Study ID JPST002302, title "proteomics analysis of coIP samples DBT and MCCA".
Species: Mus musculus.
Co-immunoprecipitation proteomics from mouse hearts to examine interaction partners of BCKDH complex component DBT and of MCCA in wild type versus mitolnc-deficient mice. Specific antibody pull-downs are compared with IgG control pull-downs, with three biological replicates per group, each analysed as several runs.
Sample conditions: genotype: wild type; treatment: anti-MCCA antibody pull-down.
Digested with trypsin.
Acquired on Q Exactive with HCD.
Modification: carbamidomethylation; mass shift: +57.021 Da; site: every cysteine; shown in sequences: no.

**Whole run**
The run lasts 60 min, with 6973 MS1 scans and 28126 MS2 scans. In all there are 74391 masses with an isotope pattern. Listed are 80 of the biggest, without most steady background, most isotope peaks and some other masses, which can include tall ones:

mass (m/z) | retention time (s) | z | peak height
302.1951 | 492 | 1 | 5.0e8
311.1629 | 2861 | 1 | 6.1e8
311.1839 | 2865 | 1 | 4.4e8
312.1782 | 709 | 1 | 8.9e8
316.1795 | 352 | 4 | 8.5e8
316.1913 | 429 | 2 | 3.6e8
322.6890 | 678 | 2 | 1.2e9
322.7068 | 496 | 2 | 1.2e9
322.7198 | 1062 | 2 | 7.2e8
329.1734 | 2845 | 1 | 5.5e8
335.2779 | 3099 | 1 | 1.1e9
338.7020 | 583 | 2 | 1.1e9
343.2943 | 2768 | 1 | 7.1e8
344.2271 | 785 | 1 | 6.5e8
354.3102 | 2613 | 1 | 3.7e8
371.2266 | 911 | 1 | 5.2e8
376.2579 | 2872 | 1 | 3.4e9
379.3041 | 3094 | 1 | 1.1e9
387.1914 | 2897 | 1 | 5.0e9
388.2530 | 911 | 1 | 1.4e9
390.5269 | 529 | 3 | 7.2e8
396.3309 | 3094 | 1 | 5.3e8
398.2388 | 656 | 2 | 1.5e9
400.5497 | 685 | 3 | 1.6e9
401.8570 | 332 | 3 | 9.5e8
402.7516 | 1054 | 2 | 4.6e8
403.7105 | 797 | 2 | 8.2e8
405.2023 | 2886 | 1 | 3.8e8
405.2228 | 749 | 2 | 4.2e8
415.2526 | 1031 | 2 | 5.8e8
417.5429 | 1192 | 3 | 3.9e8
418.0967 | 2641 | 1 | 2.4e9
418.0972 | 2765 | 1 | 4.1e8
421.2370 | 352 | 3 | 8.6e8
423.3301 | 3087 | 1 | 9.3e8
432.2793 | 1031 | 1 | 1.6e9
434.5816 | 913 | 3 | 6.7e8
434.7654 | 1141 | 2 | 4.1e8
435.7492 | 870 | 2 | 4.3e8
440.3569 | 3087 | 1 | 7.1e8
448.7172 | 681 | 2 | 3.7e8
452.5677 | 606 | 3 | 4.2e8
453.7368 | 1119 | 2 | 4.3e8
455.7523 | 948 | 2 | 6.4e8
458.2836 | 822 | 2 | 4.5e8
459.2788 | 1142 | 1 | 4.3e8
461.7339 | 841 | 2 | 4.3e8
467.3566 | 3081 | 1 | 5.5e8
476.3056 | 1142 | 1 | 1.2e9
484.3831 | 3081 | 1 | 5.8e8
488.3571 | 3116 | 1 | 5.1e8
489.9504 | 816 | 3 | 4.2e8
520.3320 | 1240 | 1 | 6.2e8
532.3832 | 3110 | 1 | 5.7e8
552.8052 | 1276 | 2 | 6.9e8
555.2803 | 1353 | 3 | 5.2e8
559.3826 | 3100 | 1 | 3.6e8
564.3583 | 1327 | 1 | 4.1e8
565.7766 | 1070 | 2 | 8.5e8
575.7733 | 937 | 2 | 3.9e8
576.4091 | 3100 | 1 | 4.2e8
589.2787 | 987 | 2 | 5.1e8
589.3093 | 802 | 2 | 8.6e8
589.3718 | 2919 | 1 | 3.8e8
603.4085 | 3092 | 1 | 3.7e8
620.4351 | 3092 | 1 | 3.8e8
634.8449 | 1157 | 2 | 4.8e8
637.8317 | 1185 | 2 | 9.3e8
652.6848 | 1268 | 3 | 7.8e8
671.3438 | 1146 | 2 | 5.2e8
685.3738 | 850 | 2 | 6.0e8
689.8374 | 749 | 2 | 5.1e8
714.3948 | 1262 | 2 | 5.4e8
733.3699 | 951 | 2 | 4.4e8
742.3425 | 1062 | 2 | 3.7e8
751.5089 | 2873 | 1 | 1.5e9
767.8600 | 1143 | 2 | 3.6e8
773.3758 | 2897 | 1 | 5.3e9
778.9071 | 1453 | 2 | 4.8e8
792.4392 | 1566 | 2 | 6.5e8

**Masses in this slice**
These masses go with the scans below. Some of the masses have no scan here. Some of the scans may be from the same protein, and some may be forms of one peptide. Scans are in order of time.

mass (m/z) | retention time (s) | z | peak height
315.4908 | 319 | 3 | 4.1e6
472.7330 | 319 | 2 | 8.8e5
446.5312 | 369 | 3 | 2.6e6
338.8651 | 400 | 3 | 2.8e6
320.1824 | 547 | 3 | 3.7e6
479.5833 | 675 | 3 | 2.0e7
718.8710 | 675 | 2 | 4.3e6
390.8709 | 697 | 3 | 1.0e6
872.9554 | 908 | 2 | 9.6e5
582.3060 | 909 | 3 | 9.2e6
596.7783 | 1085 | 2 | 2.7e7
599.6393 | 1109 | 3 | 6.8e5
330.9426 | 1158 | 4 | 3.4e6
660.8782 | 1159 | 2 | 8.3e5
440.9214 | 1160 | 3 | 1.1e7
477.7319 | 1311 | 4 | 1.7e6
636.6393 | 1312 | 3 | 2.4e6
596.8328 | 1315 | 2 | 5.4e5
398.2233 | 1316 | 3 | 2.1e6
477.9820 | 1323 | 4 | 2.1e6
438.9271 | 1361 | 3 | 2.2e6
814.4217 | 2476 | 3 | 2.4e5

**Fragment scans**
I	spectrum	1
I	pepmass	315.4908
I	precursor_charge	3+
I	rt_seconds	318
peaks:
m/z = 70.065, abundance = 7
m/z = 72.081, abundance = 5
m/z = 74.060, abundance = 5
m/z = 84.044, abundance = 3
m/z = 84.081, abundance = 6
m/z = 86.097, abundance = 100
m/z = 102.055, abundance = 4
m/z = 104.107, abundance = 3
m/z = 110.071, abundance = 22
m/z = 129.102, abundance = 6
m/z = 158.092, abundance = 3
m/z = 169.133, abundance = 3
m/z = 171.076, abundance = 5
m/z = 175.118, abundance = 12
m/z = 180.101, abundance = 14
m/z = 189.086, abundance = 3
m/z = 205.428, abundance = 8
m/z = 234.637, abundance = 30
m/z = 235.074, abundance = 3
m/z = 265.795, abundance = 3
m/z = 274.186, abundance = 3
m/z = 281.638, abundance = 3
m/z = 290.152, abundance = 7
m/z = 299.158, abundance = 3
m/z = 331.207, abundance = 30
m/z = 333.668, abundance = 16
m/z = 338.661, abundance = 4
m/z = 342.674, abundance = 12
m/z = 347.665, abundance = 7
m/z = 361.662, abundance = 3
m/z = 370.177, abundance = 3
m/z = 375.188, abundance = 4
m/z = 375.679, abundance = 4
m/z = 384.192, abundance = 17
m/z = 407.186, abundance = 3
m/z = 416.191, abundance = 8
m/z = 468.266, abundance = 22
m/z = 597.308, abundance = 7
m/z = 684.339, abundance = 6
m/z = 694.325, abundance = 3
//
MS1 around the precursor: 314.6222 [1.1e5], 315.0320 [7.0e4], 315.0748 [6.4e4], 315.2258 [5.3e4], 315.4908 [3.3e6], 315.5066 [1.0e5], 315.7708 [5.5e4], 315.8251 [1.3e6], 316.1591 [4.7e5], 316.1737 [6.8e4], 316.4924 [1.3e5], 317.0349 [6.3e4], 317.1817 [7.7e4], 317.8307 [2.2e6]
Leading candidate: LM[+15.9949]SEHGVR - 0.99
Peak identities: 72.081 -> immonium V; 84.044 -> immonium E-H2O; 86.097 -> immonium L/I; 102.055 -> immonium E; 110.071 -> immonium H; 158.092 -> y1-NH3; 175.118 -> y1; 234.637 -> y4^2; 235.074 -> internal M[+15.9949]S; 274.186 -> y2; 290.152 -> y5-H2O^2; 299.158 -> y5^2; 331.207 -> y3; 333.668 -> y6-H2O^2; 342.674 -> y6^2; 384.192 -> y7-CH4SO^2; 407.186 -> y7-H2O^2; 416.191 -> y7^2; 468.266 -> y4; 597.308 -> y5; 684.339 -> y6

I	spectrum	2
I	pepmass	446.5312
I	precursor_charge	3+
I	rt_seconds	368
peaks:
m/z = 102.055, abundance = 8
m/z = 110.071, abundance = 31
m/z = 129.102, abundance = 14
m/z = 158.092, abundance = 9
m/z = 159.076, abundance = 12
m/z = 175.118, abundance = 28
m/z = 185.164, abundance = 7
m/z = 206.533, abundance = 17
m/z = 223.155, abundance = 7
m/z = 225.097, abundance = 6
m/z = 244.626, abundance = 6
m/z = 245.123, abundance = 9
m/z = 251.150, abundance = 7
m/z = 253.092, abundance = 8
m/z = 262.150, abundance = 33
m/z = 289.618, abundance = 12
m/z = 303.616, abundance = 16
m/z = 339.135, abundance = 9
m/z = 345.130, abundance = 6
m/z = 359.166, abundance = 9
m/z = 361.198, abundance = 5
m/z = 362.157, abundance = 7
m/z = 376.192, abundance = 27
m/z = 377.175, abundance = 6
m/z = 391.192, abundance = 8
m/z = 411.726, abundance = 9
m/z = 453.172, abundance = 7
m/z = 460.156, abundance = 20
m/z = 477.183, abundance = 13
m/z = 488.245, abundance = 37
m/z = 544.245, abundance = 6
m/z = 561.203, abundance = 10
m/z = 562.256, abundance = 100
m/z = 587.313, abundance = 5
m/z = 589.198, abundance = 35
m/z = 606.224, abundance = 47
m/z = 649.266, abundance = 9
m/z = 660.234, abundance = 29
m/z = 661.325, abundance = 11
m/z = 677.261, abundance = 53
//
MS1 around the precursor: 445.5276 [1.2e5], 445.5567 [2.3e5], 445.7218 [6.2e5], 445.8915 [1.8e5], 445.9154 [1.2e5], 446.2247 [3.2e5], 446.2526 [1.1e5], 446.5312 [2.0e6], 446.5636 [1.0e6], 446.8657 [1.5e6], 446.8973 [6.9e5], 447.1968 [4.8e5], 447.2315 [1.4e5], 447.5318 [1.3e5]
Leading candidate: EDDTSGMLPTDR via the M+1 peak - 0.50
Peak identities: 102.055 -> a1; 158.092 -> y1-NH3; 175.118 -> y1; 244.626 -> y4^2; 391.192 -> y3; 488.245 -> y4

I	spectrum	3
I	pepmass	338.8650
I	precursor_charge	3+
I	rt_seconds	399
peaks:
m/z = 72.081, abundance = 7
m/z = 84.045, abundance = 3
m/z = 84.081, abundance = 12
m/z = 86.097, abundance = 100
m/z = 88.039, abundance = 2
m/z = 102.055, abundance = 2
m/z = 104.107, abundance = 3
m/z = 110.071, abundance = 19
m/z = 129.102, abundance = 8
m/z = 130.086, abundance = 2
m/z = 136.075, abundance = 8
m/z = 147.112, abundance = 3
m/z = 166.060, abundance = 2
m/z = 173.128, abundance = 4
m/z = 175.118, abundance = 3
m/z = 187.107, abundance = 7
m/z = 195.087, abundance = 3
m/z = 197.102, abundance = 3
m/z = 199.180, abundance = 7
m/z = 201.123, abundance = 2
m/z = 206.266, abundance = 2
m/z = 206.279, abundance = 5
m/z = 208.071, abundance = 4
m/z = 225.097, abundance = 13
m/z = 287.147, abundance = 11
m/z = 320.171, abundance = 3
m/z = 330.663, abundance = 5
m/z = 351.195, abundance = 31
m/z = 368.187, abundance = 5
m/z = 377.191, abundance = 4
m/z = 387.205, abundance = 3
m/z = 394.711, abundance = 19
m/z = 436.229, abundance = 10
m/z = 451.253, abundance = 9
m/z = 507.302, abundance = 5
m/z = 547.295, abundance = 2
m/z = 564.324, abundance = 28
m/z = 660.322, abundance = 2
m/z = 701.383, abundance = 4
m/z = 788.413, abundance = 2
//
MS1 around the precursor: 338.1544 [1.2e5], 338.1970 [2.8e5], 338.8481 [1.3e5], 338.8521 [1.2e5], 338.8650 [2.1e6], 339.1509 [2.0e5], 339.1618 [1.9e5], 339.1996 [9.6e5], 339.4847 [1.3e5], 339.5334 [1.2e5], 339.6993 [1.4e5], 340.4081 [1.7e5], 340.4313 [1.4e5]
Leading candidate: ILSHGGFRK - 0.99
Peak identities: 84.081 -> immonium K-NH3; 86.097 -> immonium L/I; 110.071 -> immonium H; 129.102 -> y1-H2O; 130.086 -> y1-NH3; 147.112 -> y1; 173.128 -> internal LS-CO; 195.087 -> internal HG; 197.102 -> internal SH-CO; 199.180 -> a2; 201.123 -> internal LS; 225.097 -> internal SH; 351.195 -> y6^2; 394.711 -> y7^2; 451.253 -> y8^2; 507.302 -> y4; 547.295 -> b6-H2O; 564.324 -> y5; 701.383 -> y6; 788.413 -> y7

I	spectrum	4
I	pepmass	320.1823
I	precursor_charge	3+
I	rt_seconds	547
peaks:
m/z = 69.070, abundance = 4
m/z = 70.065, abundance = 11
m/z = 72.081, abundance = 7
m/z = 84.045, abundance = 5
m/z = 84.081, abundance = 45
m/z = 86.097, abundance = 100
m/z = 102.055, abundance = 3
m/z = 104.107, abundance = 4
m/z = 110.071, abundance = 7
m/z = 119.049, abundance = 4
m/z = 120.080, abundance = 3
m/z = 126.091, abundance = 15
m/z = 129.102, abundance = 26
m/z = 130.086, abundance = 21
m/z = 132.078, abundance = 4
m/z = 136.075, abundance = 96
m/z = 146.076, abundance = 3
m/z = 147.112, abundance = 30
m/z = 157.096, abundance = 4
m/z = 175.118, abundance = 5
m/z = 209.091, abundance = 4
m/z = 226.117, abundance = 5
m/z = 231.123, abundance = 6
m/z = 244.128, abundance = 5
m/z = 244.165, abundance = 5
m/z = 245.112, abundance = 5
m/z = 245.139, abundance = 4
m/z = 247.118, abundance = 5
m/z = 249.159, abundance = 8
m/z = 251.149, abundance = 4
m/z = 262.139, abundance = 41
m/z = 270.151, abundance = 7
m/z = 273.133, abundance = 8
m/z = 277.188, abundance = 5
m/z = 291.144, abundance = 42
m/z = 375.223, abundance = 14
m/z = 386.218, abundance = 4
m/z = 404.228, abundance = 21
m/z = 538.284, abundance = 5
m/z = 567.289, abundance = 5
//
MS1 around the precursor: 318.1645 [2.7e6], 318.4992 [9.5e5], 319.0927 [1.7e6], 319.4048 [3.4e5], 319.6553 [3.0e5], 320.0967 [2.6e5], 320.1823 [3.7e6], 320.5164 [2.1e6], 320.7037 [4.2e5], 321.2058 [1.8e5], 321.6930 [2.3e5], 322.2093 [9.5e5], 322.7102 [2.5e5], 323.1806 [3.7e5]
Leading candidate: K[+42.0106]HIYIDK - 0.45 / [+42.0106]-KHIYIDK - 0.40
Too few site-determining ions to place the modification firmly.
Peak identities, taking the likeliest candidate: 84.081 -> immonium K-NH3; 86.097 -> immonium L/I; 110.071 -> immonium H; 126.091 -> immonium K(ac)-NH3; 129.102 -> y1-H2O; 130.086 -> y1-NH3; 136.075 -> immonium Y; 146.076 -> b2-NH3^2; 147.112 -> y1; 244.128 -> y2-H2O; 245.112 -> y2-NH3; 251.149 -> internal HI; 262.139 -> y2; 291.144 -> b2-NH3; 375.223 -> y3; 404.228 -> b3-NH3; 538.284 -> y4; 567.289 -> b4-NH3

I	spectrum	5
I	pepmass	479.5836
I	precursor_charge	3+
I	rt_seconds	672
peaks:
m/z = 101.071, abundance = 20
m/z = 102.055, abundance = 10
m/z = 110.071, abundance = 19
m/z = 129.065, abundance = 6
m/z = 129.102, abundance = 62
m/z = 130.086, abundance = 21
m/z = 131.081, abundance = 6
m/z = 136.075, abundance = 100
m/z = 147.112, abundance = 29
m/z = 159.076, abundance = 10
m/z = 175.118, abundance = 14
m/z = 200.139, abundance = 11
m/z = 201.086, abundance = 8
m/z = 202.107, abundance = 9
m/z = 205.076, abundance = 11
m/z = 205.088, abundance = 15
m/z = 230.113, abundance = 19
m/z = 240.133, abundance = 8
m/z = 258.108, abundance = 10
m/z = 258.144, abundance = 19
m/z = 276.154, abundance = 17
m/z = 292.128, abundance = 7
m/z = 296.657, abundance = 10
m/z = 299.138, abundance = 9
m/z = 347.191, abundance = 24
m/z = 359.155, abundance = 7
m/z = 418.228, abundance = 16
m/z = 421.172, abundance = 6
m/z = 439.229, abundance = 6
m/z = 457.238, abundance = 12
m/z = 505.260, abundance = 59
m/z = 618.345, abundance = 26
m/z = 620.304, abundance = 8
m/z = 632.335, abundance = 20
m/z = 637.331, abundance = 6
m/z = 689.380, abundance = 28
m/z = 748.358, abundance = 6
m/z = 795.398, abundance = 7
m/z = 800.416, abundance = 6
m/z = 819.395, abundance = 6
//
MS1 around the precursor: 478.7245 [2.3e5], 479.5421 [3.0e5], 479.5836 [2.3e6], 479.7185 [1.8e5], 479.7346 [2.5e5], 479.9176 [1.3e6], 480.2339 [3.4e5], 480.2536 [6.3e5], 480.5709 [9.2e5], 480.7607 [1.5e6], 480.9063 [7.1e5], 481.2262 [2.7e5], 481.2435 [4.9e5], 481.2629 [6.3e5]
Leading candidate: AKQEYQALSAAEK - 0.99
Peak identities: 101.071 -> immonium Q; 102.055 -> immonium E; 129.102 -> y1-H2O; 130.086 -> y1-NH3; 131.081 -> internal SA-CO; 136.075 -> immonium Y; 147.112 -> y1; 159.076 -> internal SA; 200.139 -> b2; 201.086 -> internal AE; 230.113 -> internal SAA; 258.108 -> internal QE; 258.144 -> y2-H2O; 276.154 -> y2; 292.128 -> internal YQ; 347.191 -> y3; 359.155 -> internal SAAE; 418.228 -> y4; 421.172 -> internal QEY; 439.229 -> b4-H2O; 457.238 -> b4; 505.260 -> y5; 618.345 -> y6; 620.304 -> b5; 689.380 -> y7; 748.358 -> b6; 800.416 -> y8-NH3; 819.395 -> b7

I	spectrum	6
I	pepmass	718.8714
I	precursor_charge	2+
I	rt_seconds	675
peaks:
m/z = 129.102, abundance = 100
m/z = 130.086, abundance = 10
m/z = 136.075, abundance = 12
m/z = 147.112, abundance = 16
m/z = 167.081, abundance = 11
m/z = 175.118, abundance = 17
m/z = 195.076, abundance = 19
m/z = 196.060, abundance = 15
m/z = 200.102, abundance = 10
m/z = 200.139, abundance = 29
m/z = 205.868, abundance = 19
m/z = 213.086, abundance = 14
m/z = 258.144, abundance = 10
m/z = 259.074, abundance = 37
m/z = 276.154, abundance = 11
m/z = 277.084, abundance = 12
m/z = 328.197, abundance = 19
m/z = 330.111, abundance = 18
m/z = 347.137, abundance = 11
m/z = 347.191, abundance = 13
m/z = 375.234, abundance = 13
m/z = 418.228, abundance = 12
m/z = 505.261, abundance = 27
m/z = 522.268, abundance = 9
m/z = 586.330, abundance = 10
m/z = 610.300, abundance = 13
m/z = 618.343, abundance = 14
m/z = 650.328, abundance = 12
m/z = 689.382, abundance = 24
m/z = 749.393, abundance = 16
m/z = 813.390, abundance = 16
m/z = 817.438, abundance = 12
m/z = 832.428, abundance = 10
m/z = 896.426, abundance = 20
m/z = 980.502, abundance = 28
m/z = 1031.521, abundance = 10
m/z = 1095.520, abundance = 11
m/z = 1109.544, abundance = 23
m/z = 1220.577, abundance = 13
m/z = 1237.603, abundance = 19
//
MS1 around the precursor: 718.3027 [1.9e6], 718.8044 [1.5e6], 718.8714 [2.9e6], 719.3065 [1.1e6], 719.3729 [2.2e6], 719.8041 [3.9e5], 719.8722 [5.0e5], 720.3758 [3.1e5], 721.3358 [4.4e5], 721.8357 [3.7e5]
Same neutral mass as scan 5, at another charge and at about the same time. Recurring here: scan 5's b2, y1, y2, y3, y4, y5, y6 and y7.
Leading candidate: AKQEYQALSAAEK - 0.99
Peak identities: 129.102 -> y1-H2O; 130.086 -> y1-NH3; 136.075 -> immonium Y; 147.112 -> y1; 200.102 -> internal QA; 200.139 -> b2; 258.144 -> y2-H2O; 276.154 -> y2; 328.197 -> b3; 347.191 -> y3; 418.228 -> y4; 505.261 -> y5; 610.300 -> y11-H2O^2; 618.343 -> y6; 689.382 -> y7; 817.438 -> y8; 980.502 -> y9; 1109.544 -> y10; 1220.577 -> y11-NH3; 1237.603 -> y11

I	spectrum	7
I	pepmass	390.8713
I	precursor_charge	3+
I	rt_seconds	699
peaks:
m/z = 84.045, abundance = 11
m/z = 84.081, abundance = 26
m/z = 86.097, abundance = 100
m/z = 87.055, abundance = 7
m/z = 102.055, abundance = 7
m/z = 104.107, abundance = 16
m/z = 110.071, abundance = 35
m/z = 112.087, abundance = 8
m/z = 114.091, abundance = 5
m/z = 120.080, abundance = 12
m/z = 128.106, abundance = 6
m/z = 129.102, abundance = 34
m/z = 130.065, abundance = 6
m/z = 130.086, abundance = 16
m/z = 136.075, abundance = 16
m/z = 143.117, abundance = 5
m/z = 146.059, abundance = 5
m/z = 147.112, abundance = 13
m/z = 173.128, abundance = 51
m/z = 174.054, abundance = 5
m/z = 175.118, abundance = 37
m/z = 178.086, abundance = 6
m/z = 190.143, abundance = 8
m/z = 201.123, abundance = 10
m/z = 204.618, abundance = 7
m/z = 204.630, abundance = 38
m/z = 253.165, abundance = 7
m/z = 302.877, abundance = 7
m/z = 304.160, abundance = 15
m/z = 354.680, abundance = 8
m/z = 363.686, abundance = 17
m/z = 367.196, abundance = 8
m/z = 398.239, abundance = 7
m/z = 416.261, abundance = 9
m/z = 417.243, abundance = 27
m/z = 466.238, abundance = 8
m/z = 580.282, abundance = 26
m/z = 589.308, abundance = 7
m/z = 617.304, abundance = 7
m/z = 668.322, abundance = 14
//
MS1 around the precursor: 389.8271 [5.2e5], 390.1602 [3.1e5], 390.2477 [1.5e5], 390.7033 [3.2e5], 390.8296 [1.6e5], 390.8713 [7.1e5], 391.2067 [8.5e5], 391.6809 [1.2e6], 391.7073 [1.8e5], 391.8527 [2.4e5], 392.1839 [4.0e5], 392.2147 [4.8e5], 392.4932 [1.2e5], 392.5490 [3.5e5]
Leading candidate: LREW[+31.9898]HLER - 0.85
Peak identities: 84.045 -> immonium E-H2O; 86.097 -> immonium L/I; 102.055 -> immonium E; 110.071 -> immonium H; 112.087 -> immonium R-NH3; 175.118 -> y1; 253.165 -> b2-NH3; 304.160 -> y2; 417.243 -> y3; 589.308 -> a4; 617.304 -> b4

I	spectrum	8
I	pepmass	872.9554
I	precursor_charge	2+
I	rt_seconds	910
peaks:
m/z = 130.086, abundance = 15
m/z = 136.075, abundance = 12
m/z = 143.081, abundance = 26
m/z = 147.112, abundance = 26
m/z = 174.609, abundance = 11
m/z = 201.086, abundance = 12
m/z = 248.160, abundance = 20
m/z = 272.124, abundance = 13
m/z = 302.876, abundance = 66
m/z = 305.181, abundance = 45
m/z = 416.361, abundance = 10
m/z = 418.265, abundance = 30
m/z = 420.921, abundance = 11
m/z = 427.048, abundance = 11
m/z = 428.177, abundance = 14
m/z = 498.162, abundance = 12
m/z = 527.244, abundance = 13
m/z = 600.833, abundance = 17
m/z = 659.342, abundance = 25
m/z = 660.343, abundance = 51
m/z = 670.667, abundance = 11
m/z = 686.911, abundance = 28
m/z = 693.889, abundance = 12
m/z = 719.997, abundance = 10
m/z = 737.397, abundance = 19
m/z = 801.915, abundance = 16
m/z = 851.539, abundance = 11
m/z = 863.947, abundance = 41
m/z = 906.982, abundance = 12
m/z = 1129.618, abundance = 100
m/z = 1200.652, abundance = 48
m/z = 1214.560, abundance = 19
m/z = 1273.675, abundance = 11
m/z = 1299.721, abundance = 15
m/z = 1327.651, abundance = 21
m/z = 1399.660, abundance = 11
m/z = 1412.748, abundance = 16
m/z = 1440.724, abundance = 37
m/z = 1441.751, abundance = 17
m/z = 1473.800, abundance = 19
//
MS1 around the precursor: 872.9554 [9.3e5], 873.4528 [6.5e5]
Leading candidate: AAESSVAPSREELLGTK - 0.99
Peak identities: 130.086 -> y1-NH3; 143.081 -> b2; 147.112 -> y1; 201.086 -> internal AE; 248.160 -> y2; 272.124 -> b3; 305.181 -> y3; 418.265 -> y4; 428.177 -> b5-H2O; 527.244 -> b6-H2O; 600.833 -> y11^2; 693.889 -> y13^2; 737.397 -> y14^2; 801.915 -> y15^2; 863.947 -> precursor-H2O^2; 1129.618 -> y10; 1200.652 -> y11; 1214.560 -> b12; 1299.721 -> y12; 1327.651 -> b13; 1440.724 -> b14; 1473.800 -> y14

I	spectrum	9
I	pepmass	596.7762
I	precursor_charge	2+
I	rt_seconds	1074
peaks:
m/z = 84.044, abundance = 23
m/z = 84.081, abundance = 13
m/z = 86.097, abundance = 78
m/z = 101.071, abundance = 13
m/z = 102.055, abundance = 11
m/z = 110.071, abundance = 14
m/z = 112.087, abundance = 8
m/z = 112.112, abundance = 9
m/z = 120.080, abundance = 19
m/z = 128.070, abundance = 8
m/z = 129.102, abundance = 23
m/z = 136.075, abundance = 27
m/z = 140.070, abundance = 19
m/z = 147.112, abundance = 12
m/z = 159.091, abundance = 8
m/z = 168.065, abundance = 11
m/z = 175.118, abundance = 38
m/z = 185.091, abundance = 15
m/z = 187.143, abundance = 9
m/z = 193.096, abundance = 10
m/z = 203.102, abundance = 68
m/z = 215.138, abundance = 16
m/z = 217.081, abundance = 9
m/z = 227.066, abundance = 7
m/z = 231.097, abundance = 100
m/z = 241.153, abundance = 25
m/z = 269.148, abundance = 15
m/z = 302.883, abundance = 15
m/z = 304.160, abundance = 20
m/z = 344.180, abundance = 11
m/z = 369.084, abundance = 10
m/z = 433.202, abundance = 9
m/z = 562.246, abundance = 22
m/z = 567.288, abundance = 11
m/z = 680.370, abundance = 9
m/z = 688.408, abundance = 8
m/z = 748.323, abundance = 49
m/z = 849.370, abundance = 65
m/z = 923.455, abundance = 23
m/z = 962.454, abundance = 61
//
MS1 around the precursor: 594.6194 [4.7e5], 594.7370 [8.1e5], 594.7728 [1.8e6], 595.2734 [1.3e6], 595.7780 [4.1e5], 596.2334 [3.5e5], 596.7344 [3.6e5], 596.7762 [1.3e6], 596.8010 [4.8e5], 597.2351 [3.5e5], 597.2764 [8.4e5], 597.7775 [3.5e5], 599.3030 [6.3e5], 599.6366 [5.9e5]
Leading candidate: TELTWEEER - 0.99
Peak identities: 84.044 -> immonium E-H2O; 86.097 -> immonium L/I; 102.055 -> immonium E; 112.087 -> immonium R-NH3; 159.091 -> immonium W; 175.118 -> y1; 187.143 -> internal LT-CO; 203.102 -> a2; 215.138 -> internal LT; 231.097 -> b2; 304.160 -> y2; 344.180 -> b3; 433.202 -> y3; 562.246 -> y4; 748.323 -> y5; 849.370 -> y6; 962.454 -> y7

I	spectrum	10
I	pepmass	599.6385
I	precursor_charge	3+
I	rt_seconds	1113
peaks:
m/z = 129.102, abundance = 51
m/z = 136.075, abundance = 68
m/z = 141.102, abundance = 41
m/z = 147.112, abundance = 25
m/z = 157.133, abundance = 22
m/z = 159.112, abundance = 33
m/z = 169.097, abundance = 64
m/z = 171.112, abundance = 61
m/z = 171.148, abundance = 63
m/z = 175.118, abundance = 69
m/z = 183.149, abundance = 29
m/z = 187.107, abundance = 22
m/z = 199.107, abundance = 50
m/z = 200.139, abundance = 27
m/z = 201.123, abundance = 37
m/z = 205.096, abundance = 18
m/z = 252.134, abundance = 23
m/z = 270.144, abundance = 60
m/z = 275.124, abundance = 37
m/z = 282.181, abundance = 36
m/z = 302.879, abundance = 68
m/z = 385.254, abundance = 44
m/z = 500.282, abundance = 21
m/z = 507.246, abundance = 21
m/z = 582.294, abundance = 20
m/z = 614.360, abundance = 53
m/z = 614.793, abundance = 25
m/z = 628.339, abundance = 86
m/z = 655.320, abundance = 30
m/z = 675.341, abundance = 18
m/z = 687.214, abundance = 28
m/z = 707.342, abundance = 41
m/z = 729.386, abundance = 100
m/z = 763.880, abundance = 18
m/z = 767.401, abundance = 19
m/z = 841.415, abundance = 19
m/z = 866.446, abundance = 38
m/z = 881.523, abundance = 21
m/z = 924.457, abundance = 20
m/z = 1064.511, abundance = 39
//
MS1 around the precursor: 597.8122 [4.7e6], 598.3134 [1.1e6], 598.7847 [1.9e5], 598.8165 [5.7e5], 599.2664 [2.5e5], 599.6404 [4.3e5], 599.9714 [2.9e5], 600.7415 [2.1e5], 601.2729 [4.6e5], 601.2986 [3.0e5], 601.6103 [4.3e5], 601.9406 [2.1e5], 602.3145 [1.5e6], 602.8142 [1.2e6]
Leading candidate: TPALSVVDM[+15.9949]HTGGEPLR via the M+1 peak - 0.99
Peak identities: 141.102 -> internal PA-CO; 159.112 -> internal SV-CO; 169.097 -> internal PA; 171.112 -> a2; 175.118 -> y1; 187.107 -> internal SV; 199.107 -> b2; 201.123 -> internal LS; 252.134 -> b3-H2O; 270.144 -> b3; 282.181 -> internal PAL; 385.254 -> y3; 507.246 -> y9^2; 628.339 -> y6; 675.341 -> y13-CH4SO^2; 707.342 -> y13^2; 729.386 -> y7; 763.880 -> y14^2; 866.446 -> y8; 1064.511 -> y10-CH4SO

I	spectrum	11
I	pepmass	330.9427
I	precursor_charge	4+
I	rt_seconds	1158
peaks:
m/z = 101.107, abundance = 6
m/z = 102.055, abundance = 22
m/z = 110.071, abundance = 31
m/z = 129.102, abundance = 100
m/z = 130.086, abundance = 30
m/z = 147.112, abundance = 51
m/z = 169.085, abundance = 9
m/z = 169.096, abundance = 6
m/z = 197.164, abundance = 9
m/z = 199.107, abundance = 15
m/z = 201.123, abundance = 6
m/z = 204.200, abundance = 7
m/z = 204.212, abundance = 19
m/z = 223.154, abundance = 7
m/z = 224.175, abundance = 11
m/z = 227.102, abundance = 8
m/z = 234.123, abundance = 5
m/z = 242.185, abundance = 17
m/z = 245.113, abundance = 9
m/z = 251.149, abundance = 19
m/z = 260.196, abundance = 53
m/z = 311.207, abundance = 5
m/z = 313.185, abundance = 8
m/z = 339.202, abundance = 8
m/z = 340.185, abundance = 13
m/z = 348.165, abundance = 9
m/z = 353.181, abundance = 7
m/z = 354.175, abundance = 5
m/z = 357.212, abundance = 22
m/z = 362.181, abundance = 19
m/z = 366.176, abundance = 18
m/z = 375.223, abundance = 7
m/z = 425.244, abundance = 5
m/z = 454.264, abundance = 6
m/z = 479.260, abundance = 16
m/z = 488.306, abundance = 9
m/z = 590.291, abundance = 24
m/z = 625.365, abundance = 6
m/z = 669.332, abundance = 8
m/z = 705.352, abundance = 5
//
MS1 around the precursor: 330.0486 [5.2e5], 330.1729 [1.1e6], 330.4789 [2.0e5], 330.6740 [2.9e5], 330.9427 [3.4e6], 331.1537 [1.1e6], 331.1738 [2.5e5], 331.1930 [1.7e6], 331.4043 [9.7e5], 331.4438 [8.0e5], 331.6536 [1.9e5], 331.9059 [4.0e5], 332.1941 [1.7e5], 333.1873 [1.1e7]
Leading candidate: KLDPELHLDIK - 0.99
Peak identities: 101.107 -> a1; 102.055 -> immonium E; 110.071 -> immonium H; 129.102 -> y1-H2O; 130.086 -> y1-NH3; 147.112 -> y1; 199.107 -> internal PE-CO; 223.154 -> internal LH-CO; 224.175 -> b2-H2O; 227.102 -> internal PE; 242.185 -> b2; 251.149 -> internal LH; 260.196 -> y2; 313.185 -> y5^2; 339.202 -> b3-H2O; 340.185 -> b3-NH3; 357.212 -> b3; 366.176 -> internal HLD; 375.223 -> y3; 425.244 -> y7-H2O^2; 454.264 -> b4; 479.260 -> internal LHLD; 488.306 -> y4; 625.365 -> y5; 705.352 -> internal PELHLD

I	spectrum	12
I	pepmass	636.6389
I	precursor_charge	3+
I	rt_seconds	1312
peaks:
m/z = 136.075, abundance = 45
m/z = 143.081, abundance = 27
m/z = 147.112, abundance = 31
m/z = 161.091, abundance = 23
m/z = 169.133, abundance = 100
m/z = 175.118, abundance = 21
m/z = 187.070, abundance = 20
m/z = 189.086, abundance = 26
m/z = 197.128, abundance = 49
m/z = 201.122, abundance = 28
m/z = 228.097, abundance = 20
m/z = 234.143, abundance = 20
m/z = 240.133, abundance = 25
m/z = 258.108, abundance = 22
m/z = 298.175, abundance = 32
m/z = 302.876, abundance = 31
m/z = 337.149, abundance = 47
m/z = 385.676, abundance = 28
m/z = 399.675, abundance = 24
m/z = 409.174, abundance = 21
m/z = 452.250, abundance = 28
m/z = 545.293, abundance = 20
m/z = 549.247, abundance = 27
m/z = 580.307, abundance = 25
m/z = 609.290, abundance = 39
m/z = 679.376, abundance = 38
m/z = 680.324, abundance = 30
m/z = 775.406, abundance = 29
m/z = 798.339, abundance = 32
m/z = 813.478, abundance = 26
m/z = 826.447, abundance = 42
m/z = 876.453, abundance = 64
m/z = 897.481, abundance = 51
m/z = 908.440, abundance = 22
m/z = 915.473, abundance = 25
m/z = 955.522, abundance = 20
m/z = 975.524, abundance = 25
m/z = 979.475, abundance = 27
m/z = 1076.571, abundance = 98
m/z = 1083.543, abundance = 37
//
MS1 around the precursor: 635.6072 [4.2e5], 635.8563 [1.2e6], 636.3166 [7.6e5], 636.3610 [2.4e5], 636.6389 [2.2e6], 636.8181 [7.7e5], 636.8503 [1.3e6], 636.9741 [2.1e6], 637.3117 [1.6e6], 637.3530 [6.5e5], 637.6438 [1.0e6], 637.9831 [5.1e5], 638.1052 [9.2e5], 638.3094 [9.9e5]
Leading candidate: EKEEYHLADLASLM[+15.9949]DK - 0.90
Peak identities: 136.075 -> immonium Y; 147.112 -> y1; 240.133 -> b2-H2O; 399.675 -> b6-H2O^2; 409.174 -> y3; 545.293 -> y5-CH4SO; 549.247 -> b9-H2O^2; 609.290 -> y5; 680.324 -> y6; 775.406 -> y7-H2O; 798.339 -> b6-H2O; 908.440 -> y8; 915.473 -> y9-CH4SO; 979.475 -> y9
Probable co-eluting peptide: STGEAFVQFASK, charge 2, m/z 636.32; its peaks: 189.086 -> b2; 234.143 -> y2; 452.250 -> y4; 580.307 -> y5; 679.376 -> y6; 826.447 -> y7; 897.481 -> y8; 1083.543 -> y10

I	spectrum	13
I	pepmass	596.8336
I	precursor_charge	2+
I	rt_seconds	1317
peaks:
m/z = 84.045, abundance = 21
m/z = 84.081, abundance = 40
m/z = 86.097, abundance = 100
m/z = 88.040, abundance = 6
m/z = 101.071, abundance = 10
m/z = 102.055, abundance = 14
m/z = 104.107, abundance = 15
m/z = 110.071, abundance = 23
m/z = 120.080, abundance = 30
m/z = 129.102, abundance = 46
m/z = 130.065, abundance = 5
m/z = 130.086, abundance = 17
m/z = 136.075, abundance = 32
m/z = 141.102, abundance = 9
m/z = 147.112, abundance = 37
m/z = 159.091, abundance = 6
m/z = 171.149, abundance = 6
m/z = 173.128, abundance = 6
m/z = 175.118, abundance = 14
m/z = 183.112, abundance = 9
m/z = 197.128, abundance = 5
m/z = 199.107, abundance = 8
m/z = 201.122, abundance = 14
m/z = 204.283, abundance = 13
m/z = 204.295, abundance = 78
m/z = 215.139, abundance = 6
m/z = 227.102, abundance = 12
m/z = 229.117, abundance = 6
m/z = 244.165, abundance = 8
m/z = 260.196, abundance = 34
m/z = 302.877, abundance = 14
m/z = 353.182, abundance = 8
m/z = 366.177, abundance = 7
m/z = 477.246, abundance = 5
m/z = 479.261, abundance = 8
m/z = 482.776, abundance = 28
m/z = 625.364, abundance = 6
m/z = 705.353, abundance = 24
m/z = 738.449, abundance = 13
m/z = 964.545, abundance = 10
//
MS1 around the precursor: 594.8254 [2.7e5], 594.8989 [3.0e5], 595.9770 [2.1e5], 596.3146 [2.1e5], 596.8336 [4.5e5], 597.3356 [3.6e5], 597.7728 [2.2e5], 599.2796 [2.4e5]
Against scan 11, this peptide measures about 128.09 Da lighter. Recurring here: scan 11's y1, y2 and y5. Shifted by that mass: scan 11's b3 to 229.117 (b2 here).
Leading candidate: LDPELHLDIK - 0.99
Peak identities: 84.045 -> immonium E-H2O; 84.081 -> immonium K-NH3; 86.097 -> immonium L/I; 88.040 -> immonium D; 102.055 -> immonium E; 110.071 -> immonium H; 129.102 -> y1-H2O; 130.086 -> y1-NH3; 147.112 -> y1; 199.107 -> internal PE-CO; 201.122 -> a2; 227.102 -> internal PE; 229.117 -> b2; 260.196 -> y2; 353.182 -> b6^2; 366.177 -> internal HLD; 477.246 -> internal PELH; 479.261 -> internal LHLD; 482.776 -> y8^2; 625.364 -> y5; 705.353 -> b6; 738.449 -> y6; 964.545 -> y8

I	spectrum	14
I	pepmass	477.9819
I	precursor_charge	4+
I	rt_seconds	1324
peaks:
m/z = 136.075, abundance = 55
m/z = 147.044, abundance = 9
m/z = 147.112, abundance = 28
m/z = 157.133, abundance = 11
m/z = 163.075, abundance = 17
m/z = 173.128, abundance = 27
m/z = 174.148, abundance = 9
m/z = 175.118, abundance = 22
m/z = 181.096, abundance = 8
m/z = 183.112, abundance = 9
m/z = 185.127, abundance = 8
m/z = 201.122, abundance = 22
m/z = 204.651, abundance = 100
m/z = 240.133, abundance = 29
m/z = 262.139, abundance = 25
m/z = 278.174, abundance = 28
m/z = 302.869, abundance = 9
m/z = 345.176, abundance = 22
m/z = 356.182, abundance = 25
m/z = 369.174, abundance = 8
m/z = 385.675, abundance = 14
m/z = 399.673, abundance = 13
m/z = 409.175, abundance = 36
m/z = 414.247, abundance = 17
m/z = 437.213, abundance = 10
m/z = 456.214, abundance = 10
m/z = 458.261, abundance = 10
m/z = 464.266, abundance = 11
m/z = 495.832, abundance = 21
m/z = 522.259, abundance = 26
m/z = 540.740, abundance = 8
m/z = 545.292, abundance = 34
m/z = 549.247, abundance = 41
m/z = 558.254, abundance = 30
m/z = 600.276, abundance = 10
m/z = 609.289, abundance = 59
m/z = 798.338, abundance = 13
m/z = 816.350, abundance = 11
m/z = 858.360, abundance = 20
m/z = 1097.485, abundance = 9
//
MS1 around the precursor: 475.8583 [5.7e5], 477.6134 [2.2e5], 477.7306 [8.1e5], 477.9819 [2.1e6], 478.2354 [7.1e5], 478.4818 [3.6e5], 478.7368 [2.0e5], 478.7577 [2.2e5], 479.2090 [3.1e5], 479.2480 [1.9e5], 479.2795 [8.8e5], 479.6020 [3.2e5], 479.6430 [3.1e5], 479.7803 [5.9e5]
Leading candidate: EKEEYHLADLASLM[+15.9949]DK via the M+1 peak - 0.90
Peak identities: 136.075 -> immonium Y; 147.112 -> y1; 157.133 -> internal LA-CO; 173.128 -> internal SL-CO; 183.112 -> internal SL-H2O; 185.127 -> internal LA; 201.122 -> internal SL; 240.133 -> b2-H2O; 262.139 -> y2; 345.176 -> y3-CH4SO; 369.174 -> b3-H2O; 399.673 -> b6-H2O^2; 409.175 -> y3; 437.213 -> internal HLAD; 456.214 -> b7-H2O^2; 458.261 -> y4-CH4SO; 522.259 -> y4; 545.292 -> y5-CH4SO; 549.247 -> b9-H2O^2; 558.254 -> b9^2; 609.289 -> y5; 798.338 -> b6-H2O; 816.350 -> b6; 1097.485 -> b9-H2O

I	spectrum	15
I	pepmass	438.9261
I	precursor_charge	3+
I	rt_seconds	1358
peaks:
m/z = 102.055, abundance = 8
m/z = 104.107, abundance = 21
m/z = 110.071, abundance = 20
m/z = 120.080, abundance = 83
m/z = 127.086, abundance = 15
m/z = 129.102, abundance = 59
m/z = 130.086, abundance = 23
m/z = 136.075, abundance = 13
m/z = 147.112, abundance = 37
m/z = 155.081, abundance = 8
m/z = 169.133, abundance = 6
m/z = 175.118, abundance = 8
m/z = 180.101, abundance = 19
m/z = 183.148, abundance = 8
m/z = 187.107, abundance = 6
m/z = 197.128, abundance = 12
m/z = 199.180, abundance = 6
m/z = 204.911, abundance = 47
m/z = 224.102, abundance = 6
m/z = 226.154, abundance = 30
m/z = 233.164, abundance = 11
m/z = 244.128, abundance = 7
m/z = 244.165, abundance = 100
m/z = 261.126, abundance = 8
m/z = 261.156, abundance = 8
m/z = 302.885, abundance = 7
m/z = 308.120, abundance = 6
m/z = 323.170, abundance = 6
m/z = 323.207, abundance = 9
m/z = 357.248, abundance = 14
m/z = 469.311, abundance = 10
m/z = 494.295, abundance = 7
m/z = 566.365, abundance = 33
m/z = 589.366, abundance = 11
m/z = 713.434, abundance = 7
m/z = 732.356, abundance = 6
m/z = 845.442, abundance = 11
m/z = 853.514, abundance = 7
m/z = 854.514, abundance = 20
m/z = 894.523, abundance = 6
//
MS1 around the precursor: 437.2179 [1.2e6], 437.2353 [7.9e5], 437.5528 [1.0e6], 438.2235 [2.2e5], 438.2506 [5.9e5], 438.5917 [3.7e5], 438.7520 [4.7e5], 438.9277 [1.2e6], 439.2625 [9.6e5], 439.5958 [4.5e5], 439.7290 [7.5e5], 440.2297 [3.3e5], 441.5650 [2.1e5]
Leading candidate: LM[+15.9949]DKVELLLPK - 0.99
Peak identities: 102.055 -> immonium E; 129.102 -> y1-H2O; 130.086 -> y1-NH3; 147.112 -> y1; 197.128 -> b2-CH4SO; 226.154 -> y2-H2O; 244.165 -> y2; 261.126 -> b2; 357.248 -> y3; 732.356 -> b6; 845.442 -> b7; 894.523 -> b8-CH4SO

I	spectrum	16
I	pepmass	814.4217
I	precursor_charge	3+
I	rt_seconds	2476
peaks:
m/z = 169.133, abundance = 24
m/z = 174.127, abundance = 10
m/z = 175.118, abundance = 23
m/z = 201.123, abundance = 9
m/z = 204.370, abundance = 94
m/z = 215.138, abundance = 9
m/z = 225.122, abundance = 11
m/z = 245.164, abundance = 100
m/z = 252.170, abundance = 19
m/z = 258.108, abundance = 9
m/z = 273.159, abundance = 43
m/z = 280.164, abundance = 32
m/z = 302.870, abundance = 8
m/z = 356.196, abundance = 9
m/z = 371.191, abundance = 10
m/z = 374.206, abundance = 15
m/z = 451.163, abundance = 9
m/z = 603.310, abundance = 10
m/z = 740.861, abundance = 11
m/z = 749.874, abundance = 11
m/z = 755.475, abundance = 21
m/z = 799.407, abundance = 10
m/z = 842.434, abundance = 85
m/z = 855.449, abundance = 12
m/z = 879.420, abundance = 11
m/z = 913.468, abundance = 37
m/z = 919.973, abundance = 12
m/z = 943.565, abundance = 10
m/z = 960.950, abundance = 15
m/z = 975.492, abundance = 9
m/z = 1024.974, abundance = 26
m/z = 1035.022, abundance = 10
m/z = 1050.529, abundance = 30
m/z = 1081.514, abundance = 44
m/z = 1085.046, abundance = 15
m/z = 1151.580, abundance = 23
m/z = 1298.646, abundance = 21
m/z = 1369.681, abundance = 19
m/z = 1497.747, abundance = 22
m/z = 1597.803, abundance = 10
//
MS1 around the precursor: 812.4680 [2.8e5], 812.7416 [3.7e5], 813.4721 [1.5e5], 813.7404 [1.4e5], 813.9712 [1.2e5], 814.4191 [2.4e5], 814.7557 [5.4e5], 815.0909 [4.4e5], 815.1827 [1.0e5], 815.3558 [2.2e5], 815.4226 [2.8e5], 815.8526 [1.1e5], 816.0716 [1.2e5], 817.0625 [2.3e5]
Leading candidate: [+26.0157]-VFTTQELVQAFTHAPAALEADR - 0.75
Peak identities: 175.118 -> y1; 245.164 -> a2; 258.108 -> internal QE; 273.159 -> b2; 356.196 -> b3-H2O; 371.191 -> internal QEL; 374.206 -> b3; 603.310 -> b5; 740.861 -> y14-NH3^2; 842.434 -> y8; 855.449 -> y16^2; 913.468 -> y9; 919.973 -> b17^2; 975.492 -> y18-NH3^2; 1050.529 -> y10; 1085.046 -> y20^2; 1151.580 -> y11; 1298.646 -> y12; 1369.681 -> y13; 1497.747 -> y14

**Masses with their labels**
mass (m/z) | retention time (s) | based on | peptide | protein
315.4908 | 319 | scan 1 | LM[+15.9949]SEHGVR | Suclg2
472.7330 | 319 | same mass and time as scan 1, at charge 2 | LM[+15.9949]SEHGVR | Suclg2
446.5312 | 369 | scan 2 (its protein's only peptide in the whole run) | EDDTSGMLPTDR via the M+1 peak (uncertain) | Lmo7, if the peptide is right (rests on one peptide)
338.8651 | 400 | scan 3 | ILSHGGFRK | Ilf2
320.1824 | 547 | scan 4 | K[+42.0106]HIYIDK (site uncertain) | Suclg1
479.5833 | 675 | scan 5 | AKQEYQALSAAEK | Mrps27
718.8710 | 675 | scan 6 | AKQEYQALSAAEK | Mrps27
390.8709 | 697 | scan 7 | LREW[+31.9898]HLER | Mrps27
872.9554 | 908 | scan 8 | AAESSVAPSREELLGTK | Mrps35
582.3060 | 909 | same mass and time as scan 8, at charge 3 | AAESSVAPSREELLGTK | Mrps35
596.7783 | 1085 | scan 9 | TELTWEEER | Mrps27
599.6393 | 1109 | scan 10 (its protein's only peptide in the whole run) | TPALSVVDM[+15.9949]HTGGEPLR via the M+1 peak | L3hypdh (rests on one peptide)
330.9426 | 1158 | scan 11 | KLDPELHLDIK | Ilf2
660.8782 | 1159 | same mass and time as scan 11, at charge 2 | KLDPELHLDIK | Ilf2
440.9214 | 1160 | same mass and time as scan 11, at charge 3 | KLDPELHLDIK | Ilf2
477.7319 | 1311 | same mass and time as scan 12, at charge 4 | EKEEYHLADLASLM[+15.9949]DK | Mrps27
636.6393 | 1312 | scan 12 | EKEEYHLADLASLM[+15.9949]DK | Mrps27
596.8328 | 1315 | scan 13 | LDPELHLDIK | Ilf2
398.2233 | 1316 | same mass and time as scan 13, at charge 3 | LDPELHLDIK | Ilf2
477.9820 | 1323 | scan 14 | EKEEYHLADLASLM[+15.9949]DK via the M+1 peak | Mrps27
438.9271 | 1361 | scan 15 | LM[+15.9949]DKVELLLPK | Mpc2
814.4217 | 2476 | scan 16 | [+26.0157]-VFTTQELVQAFTHAPAALEADR (uncertain) | Ahsa1, if the peptide is right

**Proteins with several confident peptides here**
- Scans 3, 11 and 13: 3 peptides of Interleukin enhancer-binding factor 2 (Ilf2, Q9CXY6). These scans cover residues 186-196 and 320-328 of its 390 residues.
- Scans 5, 6, 7, 9, 12 and 14: 4 peptides of Small ribosomal subunit protein mS27 (Mrps27, Q8BK72). These scans cover residues 44-59, 194-202, 380-387 and 401-413 of its 415 residues.